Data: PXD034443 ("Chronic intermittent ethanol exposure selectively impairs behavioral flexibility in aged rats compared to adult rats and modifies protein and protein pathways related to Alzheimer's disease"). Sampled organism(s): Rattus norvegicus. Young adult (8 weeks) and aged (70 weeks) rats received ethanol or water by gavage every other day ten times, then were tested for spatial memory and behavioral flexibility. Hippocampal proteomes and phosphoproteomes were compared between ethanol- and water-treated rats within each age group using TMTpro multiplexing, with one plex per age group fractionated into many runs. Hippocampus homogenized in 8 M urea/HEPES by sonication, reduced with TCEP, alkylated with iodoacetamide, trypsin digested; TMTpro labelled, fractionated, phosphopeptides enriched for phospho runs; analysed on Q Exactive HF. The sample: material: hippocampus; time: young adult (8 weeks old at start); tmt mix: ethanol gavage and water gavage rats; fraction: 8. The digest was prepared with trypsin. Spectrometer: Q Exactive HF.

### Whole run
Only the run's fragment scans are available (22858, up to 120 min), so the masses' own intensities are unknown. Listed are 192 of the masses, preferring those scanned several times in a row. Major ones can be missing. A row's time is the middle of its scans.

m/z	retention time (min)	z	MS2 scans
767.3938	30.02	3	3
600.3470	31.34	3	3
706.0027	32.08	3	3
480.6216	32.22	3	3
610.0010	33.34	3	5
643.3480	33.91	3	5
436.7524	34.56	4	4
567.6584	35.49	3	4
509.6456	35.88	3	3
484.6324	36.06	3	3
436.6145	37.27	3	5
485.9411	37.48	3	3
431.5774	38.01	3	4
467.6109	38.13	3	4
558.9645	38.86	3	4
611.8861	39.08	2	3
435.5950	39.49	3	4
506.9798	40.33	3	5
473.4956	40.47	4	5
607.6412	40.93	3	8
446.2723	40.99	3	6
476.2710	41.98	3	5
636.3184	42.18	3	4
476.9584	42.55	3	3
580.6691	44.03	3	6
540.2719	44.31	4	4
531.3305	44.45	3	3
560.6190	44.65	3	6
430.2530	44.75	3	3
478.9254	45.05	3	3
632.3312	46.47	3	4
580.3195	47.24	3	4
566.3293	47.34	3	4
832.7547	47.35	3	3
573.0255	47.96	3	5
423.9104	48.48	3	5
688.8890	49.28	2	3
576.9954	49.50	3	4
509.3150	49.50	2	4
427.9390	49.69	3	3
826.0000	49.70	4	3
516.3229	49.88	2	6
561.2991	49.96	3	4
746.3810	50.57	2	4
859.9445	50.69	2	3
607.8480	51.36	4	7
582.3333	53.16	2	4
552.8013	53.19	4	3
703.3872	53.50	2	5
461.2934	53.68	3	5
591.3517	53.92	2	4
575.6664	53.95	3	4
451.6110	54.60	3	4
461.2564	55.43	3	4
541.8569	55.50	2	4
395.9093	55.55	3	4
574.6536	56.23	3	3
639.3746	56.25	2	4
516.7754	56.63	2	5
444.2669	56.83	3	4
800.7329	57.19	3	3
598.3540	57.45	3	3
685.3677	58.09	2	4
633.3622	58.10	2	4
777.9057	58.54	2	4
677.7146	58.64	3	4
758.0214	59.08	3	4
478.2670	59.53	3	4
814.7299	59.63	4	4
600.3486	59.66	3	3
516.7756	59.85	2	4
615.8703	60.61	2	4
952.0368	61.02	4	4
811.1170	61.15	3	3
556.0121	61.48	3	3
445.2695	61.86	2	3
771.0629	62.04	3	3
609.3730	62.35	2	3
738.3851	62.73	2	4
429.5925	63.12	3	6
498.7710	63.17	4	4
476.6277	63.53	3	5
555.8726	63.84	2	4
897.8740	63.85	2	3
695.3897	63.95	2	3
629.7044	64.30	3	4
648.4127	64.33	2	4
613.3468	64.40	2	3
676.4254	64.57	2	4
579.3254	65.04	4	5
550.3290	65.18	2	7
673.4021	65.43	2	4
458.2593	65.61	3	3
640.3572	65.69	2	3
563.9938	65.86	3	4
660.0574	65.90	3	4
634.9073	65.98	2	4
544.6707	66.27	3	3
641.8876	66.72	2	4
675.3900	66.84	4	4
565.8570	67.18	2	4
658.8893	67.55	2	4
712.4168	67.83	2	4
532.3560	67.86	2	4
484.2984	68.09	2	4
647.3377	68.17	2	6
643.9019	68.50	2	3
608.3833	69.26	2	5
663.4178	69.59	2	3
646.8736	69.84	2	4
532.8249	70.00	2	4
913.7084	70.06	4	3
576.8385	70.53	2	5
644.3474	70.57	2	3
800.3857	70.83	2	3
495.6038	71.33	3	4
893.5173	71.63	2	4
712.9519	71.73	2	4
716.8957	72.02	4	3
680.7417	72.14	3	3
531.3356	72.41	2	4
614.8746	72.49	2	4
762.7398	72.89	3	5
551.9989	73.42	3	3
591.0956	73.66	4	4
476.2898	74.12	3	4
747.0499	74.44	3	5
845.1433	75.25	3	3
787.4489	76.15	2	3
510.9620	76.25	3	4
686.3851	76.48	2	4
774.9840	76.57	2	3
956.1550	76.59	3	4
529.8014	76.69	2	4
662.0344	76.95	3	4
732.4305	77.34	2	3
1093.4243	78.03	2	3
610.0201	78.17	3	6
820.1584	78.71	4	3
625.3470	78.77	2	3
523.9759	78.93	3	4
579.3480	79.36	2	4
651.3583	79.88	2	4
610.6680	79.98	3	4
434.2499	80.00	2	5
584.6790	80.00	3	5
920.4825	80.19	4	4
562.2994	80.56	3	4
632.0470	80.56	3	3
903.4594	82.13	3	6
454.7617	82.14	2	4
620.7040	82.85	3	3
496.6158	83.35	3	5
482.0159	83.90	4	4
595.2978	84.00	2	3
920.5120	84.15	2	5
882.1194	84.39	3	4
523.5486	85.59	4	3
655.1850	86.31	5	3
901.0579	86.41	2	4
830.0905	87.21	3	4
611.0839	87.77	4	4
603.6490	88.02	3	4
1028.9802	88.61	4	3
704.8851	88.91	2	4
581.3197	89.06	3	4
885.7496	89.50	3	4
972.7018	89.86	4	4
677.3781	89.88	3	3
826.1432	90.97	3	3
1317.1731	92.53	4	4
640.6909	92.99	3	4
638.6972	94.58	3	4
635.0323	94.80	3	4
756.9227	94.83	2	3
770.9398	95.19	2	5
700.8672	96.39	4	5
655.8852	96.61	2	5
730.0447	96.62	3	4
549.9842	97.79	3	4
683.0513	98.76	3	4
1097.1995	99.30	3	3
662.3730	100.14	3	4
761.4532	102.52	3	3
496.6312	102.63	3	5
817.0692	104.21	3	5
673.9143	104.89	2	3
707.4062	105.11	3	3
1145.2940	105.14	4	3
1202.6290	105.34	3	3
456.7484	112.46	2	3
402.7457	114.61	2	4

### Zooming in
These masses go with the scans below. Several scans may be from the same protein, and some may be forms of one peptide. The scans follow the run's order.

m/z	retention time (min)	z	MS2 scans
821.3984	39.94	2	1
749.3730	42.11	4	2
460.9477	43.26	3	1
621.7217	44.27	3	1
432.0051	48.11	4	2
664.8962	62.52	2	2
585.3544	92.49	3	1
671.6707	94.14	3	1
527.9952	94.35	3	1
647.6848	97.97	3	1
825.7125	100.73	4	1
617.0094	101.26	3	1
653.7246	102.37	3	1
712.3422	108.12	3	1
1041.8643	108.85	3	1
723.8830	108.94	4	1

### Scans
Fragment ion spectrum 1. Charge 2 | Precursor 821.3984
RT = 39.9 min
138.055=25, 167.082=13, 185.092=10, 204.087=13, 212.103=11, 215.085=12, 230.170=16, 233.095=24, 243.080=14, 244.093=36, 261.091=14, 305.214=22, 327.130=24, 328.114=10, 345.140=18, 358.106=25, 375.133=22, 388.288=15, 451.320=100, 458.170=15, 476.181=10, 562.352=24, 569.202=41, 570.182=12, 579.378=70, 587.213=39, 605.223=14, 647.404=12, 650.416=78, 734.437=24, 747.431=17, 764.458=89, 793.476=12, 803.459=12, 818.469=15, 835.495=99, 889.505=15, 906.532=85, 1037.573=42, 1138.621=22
Assigned peaks: 451.32 (y1 +K[+304.2071]); 579.38 (y2 +Q); 650.42 (y3 +A); 764.46 (y4 +N); 835.50 (y5 +A); 906.53 (y6 +A); 1037.57 (y7 +M); 1138.62 (y8 +T); 261.09 (b2 +EM); 605.22 (b5 +DQT); 562.35 (y2-NH3); 747.43 (y4-NH3); 818.47 (y5-NH3); 889.51 (y6-NH3); 243.08 (b2-H2O); 358.11 (b3-H2O); 587.21 (b5-H2O); 233.10 (a2); 244.09 (DQ internal); 327.13 (DQT-H2O internal); 345.14 (DQT internal); 375.13 (MDQ internal); 476.18 (MDQT internal); 305.21 (tag ion)
Candidates: {"EMDQTMAANAQK[+304.2071]": "high"}
Source protein: UMP-CMP kinase (Cmpk1, Q4KM73)

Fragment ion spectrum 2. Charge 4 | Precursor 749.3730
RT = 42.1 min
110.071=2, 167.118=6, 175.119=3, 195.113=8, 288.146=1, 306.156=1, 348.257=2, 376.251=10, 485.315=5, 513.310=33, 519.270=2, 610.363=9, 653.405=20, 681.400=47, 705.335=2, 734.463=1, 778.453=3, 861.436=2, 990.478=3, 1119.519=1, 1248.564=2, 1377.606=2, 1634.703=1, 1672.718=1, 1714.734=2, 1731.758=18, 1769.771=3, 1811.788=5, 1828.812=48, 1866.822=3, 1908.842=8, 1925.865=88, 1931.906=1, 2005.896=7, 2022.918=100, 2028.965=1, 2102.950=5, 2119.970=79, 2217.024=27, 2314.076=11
Assigned peaks: 175.12 (y1 +R); 519.27 (y4 +C[+57.0215]LA); 705.34 (y6 +GE); 861.44 (y7 +R); 990.48 (y8 +E); 1119.52 (y9 +E); 1248.56 (y10 +E); 1377.61 (y11 +E); 1634.70 (y13 +QE); 1731.76 (y14 +P); 1828.81 (y15 +P); 1925.87 (y16 +P); 2022.92 (y17 +P); 2119.97 (y18 +P); 2217.02 (y19 +P); 2314.08 (y20 +P); 376.25 (b1 +[+304.2071]-A); 513.31 (b2 +H); 610.36 (b3 +P); 681.40 (b4 +A); 778.45 (b5 +P); 1714.73 (y14-NH3); 1811.79 (y15-NH3); 1908.84 (y16-NH3); 2005.90 (y17-NH3); 2102.95 (y18-NH3); 348.26 (a1); 485.32 (a2); 653.41 (a4); 167.12 (PP-CO internal); 195.11 (PP internal); 306.16 (HPA internal); 110.07 (imm H)
Candidates: {"[+304.2071]-AHPAPPPPPPPQEEEEERGEC[+57.0215]LAR": "high"}
Source protein: Amyloid-beta A4 precursor protein-binding family A member 1 (Apba1, O35430)

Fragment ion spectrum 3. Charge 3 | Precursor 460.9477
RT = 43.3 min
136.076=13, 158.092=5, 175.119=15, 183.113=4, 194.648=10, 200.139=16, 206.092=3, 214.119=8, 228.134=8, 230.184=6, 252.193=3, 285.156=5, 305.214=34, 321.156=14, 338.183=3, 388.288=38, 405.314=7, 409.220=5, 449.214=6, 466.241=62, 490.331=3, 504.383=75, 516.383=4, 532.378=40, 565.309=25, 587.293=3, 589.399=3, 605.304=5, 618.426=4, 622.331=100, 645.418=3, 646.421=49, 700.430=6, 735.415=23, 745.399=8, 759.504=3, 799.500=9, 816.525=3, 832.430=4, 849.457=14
Assigned peaks: 175.12 (y1 +R); 338.18 (y2 +Y); 409.22 (y3 +A); 466.24 (y4 +G); 565.31 (y5 +V); 622.33 (y6 +G); 735.42 (y7 +L); 849.46 (y8 +N); 532.38 (b2 +K[+304.2071]V); 646.42 (b3 +N); 759.50 (b4 +L); 816.53 (b5 +G); 158.09 (y1-NH3); 321.16 (y2-NH3); 449.21 (y4-NH3); 605.30 (y6-NH3); 832.43 (y8-NH3); 799.50 (b5-NH3); 405.31 (a1); 504.38 (a2); 618.43 (a3); 200.14 (NL-CO internal); 214.12 (VN internal); 228.13 (NL internal); 285.16 (NLG internal); 136.08 (imm Y); 305.21 (tag ion)
Candidates: {"K[+304.2071]VNLGVGAYR": "medium", "[+304.2071]-KVNLGVGAYR": "very low"}
The fragments leave the site open.
Source protein: Aspartate aminotransferase, cytoplasmic (Got1, P13221)

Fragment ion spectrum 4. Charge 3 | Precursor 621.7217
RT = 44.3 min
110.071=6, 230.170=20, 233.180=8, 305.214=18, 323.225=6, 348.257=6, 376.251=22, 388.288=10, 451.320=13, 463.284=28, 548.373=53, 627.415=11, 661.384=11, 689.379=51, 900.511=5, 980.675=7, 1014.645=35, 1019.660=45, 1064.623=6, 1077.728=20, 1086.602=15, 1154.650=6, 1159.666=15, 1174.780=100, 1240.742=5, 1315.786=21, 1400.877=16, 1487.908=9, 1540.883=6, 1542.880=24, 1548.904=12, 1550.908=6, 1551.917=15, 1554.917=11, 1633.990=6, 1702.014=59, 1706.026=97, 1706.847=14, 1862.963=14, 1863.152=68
Assigned peaks: 451.32 (y1 +K[+304.2071]); 548.37 (y2 +P); 980.68 (y3 +K[+304.2071]); 1077.73 (y4 +P); 1174.78 (y5 +P); 1400.88 (y7 +PE); 1487.91 (y8 +S); 376.25 (b1 +[+304.2071]-A); 463.28 (b2 +S); 689.38 (b4 +PE); 1315.79 (b7 +PPK[+304.2071]); 348.26 (a1); 661.38 (a4); 1863.15 (precursor); 627.42 (PPK[+304.2071] internal); 305.21 (tag ion)
Candidates: {"[+304.2071]-ASPEPPK[+304.2071]PK[+304.2071]": "high"}
Source protein: RCG29987 (Lrtm2, A6IL81)

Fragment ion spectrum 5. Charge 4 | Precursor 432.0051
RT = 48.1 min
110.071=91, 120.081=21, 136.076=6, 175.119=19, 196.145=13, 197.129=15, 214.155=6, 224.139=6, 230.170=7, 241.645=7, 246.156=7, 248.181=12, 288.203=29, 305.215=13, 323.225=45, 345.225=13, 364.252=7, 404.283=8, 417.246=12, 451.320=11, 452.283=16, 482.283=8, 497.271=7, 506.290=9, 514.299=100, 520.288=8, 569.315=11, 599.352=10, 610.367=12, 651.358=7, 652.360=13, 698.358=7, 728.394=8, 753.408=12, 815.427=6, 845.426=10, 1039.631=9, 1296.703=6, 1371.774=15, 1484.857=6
Assigned peaks: 175.12 (y1 +R); 288.20 (y2 +I); 417.25 (y3 +E); 514.30 (y4 +P); 651.36 (y5 +H); 497.27 (y4-NH3); 110.07 (imm H); 305.22 (tag ion)
Candidates: {"[+304.2071]-QLLNSITHPEIR": "fairly high"}
Source protein: Dephospho-CoA kinase domain-containing protein (Dcakd, Q6AY55)
Another precursor seems to contribute: [+304.2071]-FFESHVAR/3 at m/z 432.91, with 246.16 (y2); 345.23 (y3); 482.28 (y4); 569.32 (y5); 599.35 (b2); 698.36 (y6); 728.39 (b3); 815.43 (b4); 845.43 (y7)

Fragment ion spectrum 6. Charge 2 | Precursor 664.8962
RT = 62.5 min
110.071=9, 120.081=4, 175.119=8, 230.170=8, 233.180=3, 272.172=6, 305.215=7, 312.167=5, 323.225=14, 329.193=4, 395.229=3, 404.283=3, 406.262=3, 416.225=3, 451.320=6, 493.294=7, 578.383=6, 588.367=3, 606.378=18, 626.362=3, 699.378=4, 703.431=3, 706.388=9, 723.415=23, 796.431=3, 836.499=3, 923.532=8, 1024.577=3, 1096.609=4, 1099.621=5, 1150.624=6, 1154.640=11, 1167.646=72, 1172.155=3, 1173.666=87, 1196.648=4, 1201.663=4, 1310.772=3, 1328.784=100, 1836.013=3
Assigned peaks: 175.12 (y1 +R); 329.19 (y3 +PG); 416.23 (y4 +S); 626.36 (y6 +PI); 723.42 (y7 +P); 836.50 (y8 +L); 923.53 (y9 +S); 406.26 (b1 +[+304.2071]-T); 493.29 (b2 +S); 606.38 (b3 +L); 703.43 (b4 +P); 312.17 (y3-NH3); 706.39 (y7-NH3); 588.37 (b3-H2O); 578.38 (a3); 1328.78 (precursor); 395.23 (SLPP internal); 305.22 (tag ion)
Candidates: {"[+304.2071]-TSLPPISPGR": "high"}
Source protein: Disks large homolog 2 (Dlg2, Q63622)

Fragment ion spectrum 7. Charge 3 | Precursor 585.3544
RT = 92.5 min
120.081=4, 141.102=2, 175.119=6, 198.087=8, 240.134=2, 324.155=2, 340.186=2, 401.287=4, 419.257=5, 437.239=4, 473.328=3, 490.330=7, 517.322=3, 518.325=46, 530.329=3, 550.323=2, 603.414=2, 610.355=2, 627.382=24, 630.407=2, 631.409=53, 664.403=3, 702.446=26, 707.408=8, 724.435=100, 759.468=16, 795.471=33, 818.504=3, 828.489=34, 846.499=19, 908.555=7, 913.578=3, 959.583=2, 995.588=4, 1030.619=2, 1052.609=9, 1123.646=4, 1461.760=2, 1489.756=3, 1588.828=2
Assigned peaks: 175.12 (y1 +R); 401.29 (y3 +LI); 530.33 (y4 +E); 627.38 (y5 +P); 724.44 (y6 +P); 795.47 (y7 +A); 908.56 (y8 +L); 995.59 (y9 +S); 1052.61 (y10 +G); 1123.65 (y11 +A); 419.26 (b2 +[+304.2071]-GG); 518.33 (b3 +V); 631.41 (b4 +I); 702.45 (b5 +A); 759.47 (b6 +G); 846.50 (b7 +S); 959.58 (b8 +L); 1030.62 (b9 +A); 610.36 (y5-NH3); 707.41 (y6-NH3); 828.49 (b7-H2O); 490.33 (a3); 603.41 (a4); 818.50 (a7); 324.16 (PPE internal); 340.19 (PEL internal); 437.24 (PPEL internal); 550.32 (PPELI internal)
Candidates: {"[+304.2071]-GGVIAGSLAPPELIR": "high"}
Source protein: Medium-chain acyl-CoA ligase ACSF2, mitochondrial (Acsf2, Q499N5)

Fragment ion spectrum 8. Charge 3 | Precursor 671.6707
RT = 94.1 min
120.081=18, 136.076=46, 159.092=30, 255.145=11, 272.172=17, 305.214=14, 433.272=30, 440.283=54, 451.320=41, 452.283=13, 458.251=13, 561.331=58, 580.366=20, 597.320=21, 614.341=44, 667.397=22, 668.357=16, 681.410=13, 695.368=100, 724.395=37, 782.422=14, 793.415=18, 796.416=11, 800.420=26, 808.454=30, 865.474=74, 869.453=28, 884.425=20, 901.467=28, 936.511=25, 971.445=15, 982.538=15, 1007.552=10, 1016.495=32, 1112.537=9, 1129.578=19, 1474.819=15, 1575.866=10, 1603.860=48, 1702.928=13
Assigned peaks: 272.17 (y2 +PR); 458.25 (y3 +W); 614.34 (y5 +GV); 800.42 (y6 +W); 901.47 (y7 +T); 1016.50 (y8 +D); 1129.58 (y9 +L); 433.27 (b1 +[+304.2071]-Q); 561.33 (b2 +Q); 724.40 (b3 +Y); 884.43 (b4 +C[+57.0215]); 1112.54 (b6 +LD); 255.15 (y2-NH3); 597.32 (y5-NH3); 136.08 (imm Y); 159.09 (imm W); 305.21 (tag ion)
Candidates: {"[+304.2071]-QQYC[+57.0215]LDTWGVWPR": "high"}
Source protein: Dipeptidyl peptidase 2 (Dpp7, Q9EPB1)

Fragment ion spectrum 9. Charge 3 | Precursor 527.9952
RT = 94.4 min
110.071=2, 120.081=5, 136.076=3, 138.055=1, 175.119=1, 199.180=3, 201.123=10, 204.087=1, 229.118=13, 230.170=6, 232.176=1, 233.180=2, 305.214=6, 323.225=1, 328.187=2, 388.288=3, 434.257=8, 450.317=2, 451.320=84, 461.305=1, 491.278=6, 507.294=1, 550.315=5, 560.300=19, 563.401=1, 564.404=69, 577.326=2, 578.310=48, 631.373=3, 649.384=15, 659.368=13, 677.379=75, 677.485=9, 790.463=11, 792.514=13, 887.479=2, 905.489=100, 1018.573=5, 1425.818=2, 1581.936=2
Assigned peaks: 451.32 (y1 +K[+304.2071]); 564.40 (y2 +L); 677.49 (y3 +I); 792.51 (y4 +D); 434.26 (b1 +[+304.2071]-E); 491.28 (b2 +G); 578.31 (b3 +S); 677.38 (b4 +V); 790.46 (b5 +L); 905.49 (b6 +D); 1018.57 (b7 +I); 560.30 (b3-H2O); 659.37 (b4-H2O); 887.48 (b6-H2O); 550.32 (a3); 649.38 (a4); 201.12 (LD-CO internal); 229.12 (LD internal); 328.19 (VLD internal); 305.21 (tag ion)
Candidates: {"[+304.2071]-EGSVLDILK[+304.2071]": "high"}
Source protein: Nuclear pore complex protein Nup153 (Nup153, P49791)

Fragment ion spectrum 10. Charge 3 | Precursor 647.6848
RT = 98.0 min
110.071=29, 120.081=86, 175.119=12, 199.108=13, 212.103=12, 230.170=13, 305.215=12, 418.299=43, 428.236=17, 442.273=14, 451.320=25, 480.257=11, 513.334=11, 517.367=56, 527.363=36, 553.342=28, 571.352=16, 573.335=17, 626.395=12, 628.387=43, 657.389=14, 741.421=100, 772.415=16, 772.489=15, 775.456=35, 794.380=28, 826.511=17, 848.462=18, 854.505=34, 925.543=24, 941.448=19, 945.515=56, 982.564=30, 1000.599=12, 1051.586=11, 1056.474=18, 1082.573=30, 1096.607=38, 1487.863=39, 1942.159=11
Assigned peaks: 175.12 (y1 +R); 480.26 (y4 +GFT); 794.38 (y7 +GQE); 941.45 (y8 +F); 1056.47 (y9 +D); 418.30 (b1 +[+304.2071]-L); 517.37 (b2 +V); 772.49 (b5 +PTG); 1000.60 (b7 +LD); 120.08 (imm F); 305.22 (tag ion)
Candidates: {"[+304.2071]-LVPTGLDFGQEGFTR": "high"}
Source protein: Nucleolar protein 1 (Nop2, D4ACW1)

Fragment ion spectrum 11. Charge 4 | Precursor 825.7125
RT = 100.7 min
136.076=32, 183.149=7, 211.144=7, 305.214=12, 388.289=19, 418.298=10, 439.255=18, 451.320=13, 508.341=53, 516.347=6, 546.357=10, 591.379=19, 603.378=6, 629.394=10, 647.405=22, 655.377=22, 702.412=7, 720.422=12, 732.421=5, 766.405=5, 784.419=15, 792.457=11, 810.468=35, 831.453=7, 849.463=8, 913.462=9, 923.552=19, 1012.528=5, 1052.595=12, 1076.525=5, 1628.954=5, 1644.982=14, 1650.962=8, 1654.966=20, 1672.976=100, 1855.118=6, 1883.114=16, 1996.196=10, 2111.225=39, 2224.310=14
Assigned peaks: 451.32 (y1 +K[+304.2071]); 508.34 (y2 +G); 655.38 (y3 +M[+15.9949]); 784.42 (y4 +E); 913.46 (y5 +E); 1076.53 (y6 +Y); 418.30 (b1 +[+304.2071]-I); 546.36 (b2 +Q); 647.41 (b3 +T); 810.47 (b4 +Y); 923.55 (b5 +L); 1052.60 (b6 +E); 1672.98 (b9 +STK[+304.2071]); 1883.11 (b11 +PI); 1996.20 (b12 +I); 2111.23 (b13 +D); 2224.31 (b14 +L); 591.38 (y3-CH4SO); 720.42 (y4-CH4SO); 766.41 (y4-H2O); 849.46 (y5-CH4SO); 1012.53 (y6-CH4SO); 629.39 (b3-H2O); 792.46 (b4-H2O); 1654.97 (b9-H2O); 1644.98 (a9); 1855.12 (a11); 183.15 (PI-CO internal); 211.14 (PI internal); 439.26 (PIID internal); 136.08 (imm Y); 305.21 (tag ion)
Candidates: {"[+304.2071]-IQTYLESTK[+304.2071]PIIDLYEEM[+15.9949]GK[+304.2071]": "high"}
Source protein: UMP-CMP kinase (Cmpk1, Q4KM73)

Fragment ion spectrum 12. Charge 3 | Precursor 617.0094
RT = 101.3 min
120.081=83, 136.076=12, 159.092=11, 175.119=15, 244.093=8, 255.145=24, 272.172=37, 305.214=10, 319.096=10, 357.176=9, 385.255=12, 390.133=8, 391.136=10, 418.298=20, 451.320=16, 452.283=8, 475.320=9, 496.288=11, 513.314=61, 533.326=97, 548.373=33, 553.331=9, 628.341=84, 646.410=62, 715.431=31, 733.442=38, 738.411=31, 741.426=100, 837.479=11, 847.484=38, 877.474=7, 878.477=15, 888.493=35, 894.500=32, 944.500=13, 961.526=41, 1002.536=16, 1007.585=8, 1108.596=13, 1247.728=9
Assigned peaks: 175.12 (y1 +R); 272.17 (y2 +P); 385.26 (y3 +L); 513.31 (y4 +Q); 628.34 (y5 +D); 741.43 (y6 +L); 888.49 (y7 +F); 1002.54 (y8 +N); 418.30 (b1 +[+304.2071]-L); 533.33 (b2 +D); 646.41 (b3 +L); 733.44 (b4 +S); 847.48 (b5 +N); 961.53 (b6 +N); 1108.60 (b7 +F); 255.15 (y2-NH3); 496.29 (y4-NH3); 715.43 (b4-H2O); 944.50 (b6-NH3); 244.09 (DQ internal); 357.18 (LDQ internal); 120.08 (imm F); 305.21 (tag ion)
Candidates: {"[+304.2071]-LDLSNNFLDQLPR": "high"}
Source protein: RCG29987 (Lrtm2, A6IL81)

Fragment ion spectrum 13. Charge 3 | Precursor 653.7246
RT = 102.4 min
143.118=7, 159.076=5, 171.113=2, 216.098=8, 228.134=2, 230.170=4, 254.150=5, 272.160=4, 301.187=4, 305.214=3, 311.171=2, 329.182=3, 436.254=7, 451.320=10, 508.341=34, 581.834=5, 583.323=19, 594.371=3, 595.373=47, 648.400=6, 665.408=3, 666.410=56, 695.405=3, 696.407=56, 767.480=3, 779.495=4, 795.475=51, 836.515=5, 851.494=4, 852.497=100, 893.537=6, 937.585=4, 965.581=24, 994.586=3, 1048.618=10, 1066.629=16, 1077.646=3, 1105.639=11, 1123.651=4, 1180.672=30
Assigned peaks: 451.32 (y1 +K[+304.2071]); 508.34 (y2 +G); 595.37 (y3 +S); 666.41 (y4 +A); 779.50 (y5 +I); 836.52 (y6 +G); 893.54 (y7 +G); 994.59 (y8 +T); 436.25 (b1 +[+304.2071]-M); 583.32 (b2 +F); 696.41 (b3 +L); 795.48 (b4 +V); 852.50 (b5 +G); 965.58 (b6 +L); 1066.63 (b7 +T); 1123.65 (b8 +G); 1180.67 (b9 +G); 648.40 (y4-H2O); 1048.62 (b7-H2O); 1105.64 (b8-H2O); 767.48 (a4); 937.59 (a6); 143.12 (GL-CO internal); 159.08 (TG internal); 171.11 (GL internal); 216.10 (TGG internal); 228.13 (GGI internal); 254.15 (GLT-H2O internal); 272.16 (GLT internal); 329.18 (GLTG internal); 305.21 (tag ion)
Candidates: {"[+304.2071]-MFLVGLTGGIASGK[+304.2071]": "high"}
Source protein: Dephospho-CoA kinase domain-containing protein (Dcakd, Q6AY55)

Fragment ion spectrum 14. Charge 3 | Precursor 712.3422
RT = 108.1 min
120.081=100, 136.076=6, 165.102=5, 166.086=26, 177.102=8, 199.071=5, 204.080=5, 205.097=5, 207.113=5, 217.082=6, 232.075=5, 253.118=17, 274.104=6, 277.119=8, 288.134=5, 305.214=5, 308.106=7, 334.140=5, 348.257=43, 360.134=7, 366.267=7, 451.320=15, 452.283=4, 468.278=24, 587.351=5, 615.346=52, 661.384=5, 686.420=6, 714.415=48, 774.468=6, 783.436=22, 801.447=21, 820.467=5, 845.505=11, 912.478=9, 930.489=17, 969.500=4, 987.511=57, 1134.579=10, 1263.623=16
Assigned peaks: 166.09 (y1 +F); 253.12 (y2 +S); 468.28 (b1 +[+304.2071]-Y); 615.35 (b2 +F); 714.42 (b3 +V); 801.45 (b4 +S); 930.49 (b5 +E); 987.51 (b6 +G); 1134.58 (b7 +F); 1263.62 (b8 +E); 783.44 (b4-H2O); 912.48 (b5-H2O); 969.50 (b6-H2O); 587.35 (a2); 686.42 (a3); 177.10 (GF-CO internal); 199.07 (SE-H2O internal); 204.08 (C[+57.0215]A-CO internal); 205.10 (GF internal); 217.08 (SE internal); 232.08 (C[+57.0215]A internal); 274.10 (SEG internal); 277.12 (FE internal); 308.11 (FC[+57.0215] internal); 334.14 (EGF internal); 360.13 (C[+57.0215]AQ internal); 120.08 (imm F); 136.08 (imm Y); 305.21 (tag ion)
Candidates: {"[+304.2071]-YFVSEGFELFC[+57.0215]AQSF": "high"}
Source protein: Aspartate aminotransferase, cytoplasmic (Got1, P13221)

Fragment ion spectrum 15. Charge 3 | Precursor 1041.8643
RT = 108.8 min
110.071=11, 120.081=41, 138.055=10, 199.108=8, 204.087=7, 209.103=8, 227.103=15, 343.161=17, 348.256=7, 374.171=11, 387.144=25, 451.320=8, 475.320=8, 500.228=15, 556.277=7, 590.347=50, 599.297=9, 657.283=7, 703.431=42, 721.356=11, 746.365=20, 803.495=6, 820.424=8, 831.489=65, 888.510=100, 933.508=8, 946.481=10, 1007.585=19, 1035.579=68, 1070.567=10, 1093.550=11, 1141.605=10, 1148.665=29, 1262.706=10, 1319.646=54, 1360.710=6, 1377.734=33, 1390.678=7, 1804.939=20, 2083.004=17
Assigned peaks: 387.14 (y3 +HAC[+57.0215]); 500.23 (y4 +L); 599.30 (y5 +V); 746.37 (y6 +F); 946.48 (y8 +SI); 1093.55 (y9 +F); 1319.65 (y11 +PE); 1390.68 (y12 +A); 475.32 (b2 +[+304.2071]-GL); 590.35 (b3 +D); 703.43 (b4 +L); 831.49 (b5 +Q); 888.51 (b6 +G); 1035.58 (b7 +F); 1148.67 (b8 +L); 1262.71 (b9 +N); 1377.73 (b10 +D); 1804.94 (b14); 1360.71 (b10-NH3); 803.50 (a5); 1007.59 (a7); 199.11 (PE-CO internal); 209.10 (HA internal); 227.10 (PE internal); 343.16 (LND internal); 374.17 (PEF internal); 721.36 (PEFSIF internal); 110.07 (imm H); 120.08 (imm F)
Candidates: {"[+304.2071]-GLDLQGFLNDLENAPEFSIFVLHAC[+57.0215]": "high"}
Source protein: Aspartate aminotransferase, cytoplasmic (Got1, P13221)

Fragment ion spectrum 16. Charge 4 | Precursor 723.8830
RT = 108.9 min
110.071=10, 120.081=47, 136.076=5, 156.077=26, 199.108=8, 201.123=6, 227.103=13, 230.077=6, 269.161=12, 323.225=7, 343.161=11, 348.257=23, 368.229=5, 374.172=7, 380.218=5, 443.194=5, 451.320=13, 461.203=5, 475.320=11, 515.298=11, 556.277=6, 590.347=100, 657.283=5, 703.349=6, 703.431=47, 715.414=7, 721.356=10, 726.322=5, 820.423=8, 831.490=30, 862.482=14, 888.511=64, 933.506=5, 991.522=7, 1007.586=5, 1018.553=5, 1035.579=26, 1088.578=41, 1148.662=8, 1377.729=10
Against scan 15, this peptide measures about 231.07 Da lighter. Shared peaks include scan 15's b2, b3, b4, b5, b6, b7, b8 and b10. Shifted by that mass: scan 15's y3 to 156.08 (y1 here), y4 to 269.16 (y2 here), y5 to 368.23 (y3 here), y6 to 515.30 (y4 here), y8 to 715.41 (y6 here).
Assigned peaks: 156.08 (y1 +H); 269.16 (y2 +L); 368.23 (y3 +V); 515.30 (y4 +F); 715.41 (y6 +SI); 862.48 (y7 +F); 991.52 (y8 +E); 1088.58 (y9 +P); 475.32 (b2 +[+304.2071]-GL); 590.35 (b3 +D); 703.43 (b4 +L); 831.49 (b5 +Q); 888.51 (b6 +G); 1035.58 (b7 +F); 1148.66 (b8 +L); 1377.73 (b10 +ND); 1018.55 (b7-NH3); 1007.59 (a7); 199.11 (PE-CO internal); 201.12 (SI internal); 227.10 (PE internal); 230.08 (ND internal); 343.16 (LND internal); 374.17 (PEF internal); 461.20 (PEFS internal); 721.36 (PEFSIF internal); 110.07 (imm H); 120.08 (imm F)
Candidates: {"[+304.2071]-GLDLQGFLNDLENAPEFSIFVLH": "high"}
Source protein: Aspartate aminotransferase, cytoplasmic (Got1, P13221)

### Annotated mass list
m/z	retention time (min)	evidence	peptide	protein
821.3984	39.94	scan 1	EMDQTMAANAQK[+304.2071]	Cmpk1
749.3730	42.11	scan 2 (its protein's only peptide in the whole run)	[+304.2071]-AHPAPPPPPPPQEEEEERGEC[+57.0215]LAR	Apba1 (rests on one peptide)
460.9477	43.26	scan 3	K[+304.2071]VNLGVGAYR (site uncertain)	Got1
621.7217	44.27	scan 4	[+304.2071]-ASPEPPK[+304.2071]PK[+304.2071]	Lrtm2
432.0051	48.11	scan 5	[+304.2071]-QLLNSITHPEIR	Dcakd
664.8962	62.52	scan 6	[+304.2071]-TSLPPISPGR	Dlg2
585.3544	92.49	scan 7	[+304.2071]-GGVIAGSLAPPELIR	Acsf2
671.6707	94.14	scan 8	[+304.2071]-QQYC[+57.0215]LDTWGVWPR	Dpp7
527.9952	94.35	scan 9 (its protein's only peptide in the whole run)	[+304.2071]-EGSVLDILK[+304.2071]	Nup153 (rests on one peptide)
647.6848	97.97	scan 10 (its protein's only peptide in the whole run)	[+304.2071]-LVPTGLDFGQEGFTR	Nop2 (rests on one peptide)
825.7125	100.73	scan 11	[+304.2071]-IQTYLESTK[+304.2071]PIIDLYEEM[+15.9949]GK[+304.2071]	Cmpk1
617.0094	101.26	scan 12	[+304.2071]-LDLSNNFLDQLPR	Lrtm2
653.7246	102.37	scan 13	[+304.2071]-MFLVGLTGGIASGK[+304.2071]	Dcakd
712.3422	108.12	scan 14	[+304.2071]-YFVSEGFELFC[+57.0215]AQSF	Got1
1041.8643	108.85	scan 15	[+304.2071]-GLDLQGFLNDLENAPEFSIFVLHAC[+57.0215]	Got1
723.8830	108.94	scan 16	[+304.2071]-GLDLQGFLNDLENAPEFSIFVLH	Got1

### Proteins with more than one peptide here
- Scans 1 and 11: 2 peptides of UMP-CMP kinase (Cmpk1, Q4KM73). These scans cover residues 75-86 and 152-171 of its 196 residues.
- Scans 3, 14, 15 and 16: 4 peptides of Aspartate aminotransferase, cytoplasmic (Got1, P13221). These scans cover residues 33-42, 168-192 and 243-257 of its 413 residues.
- Scans 4 and 12: 2 peptides of RCG29987 (Lrtm2, A6IL81). These scans cover residues 97-109 and 271-279 of its 369 residues.
- Scans 5 and 13: 2 peptides of Dephospho-CoA kinase domain-containing protein (Dcakd, Q6AY55). These scans cover residues 1-14 and 81-92 of its 240 residues.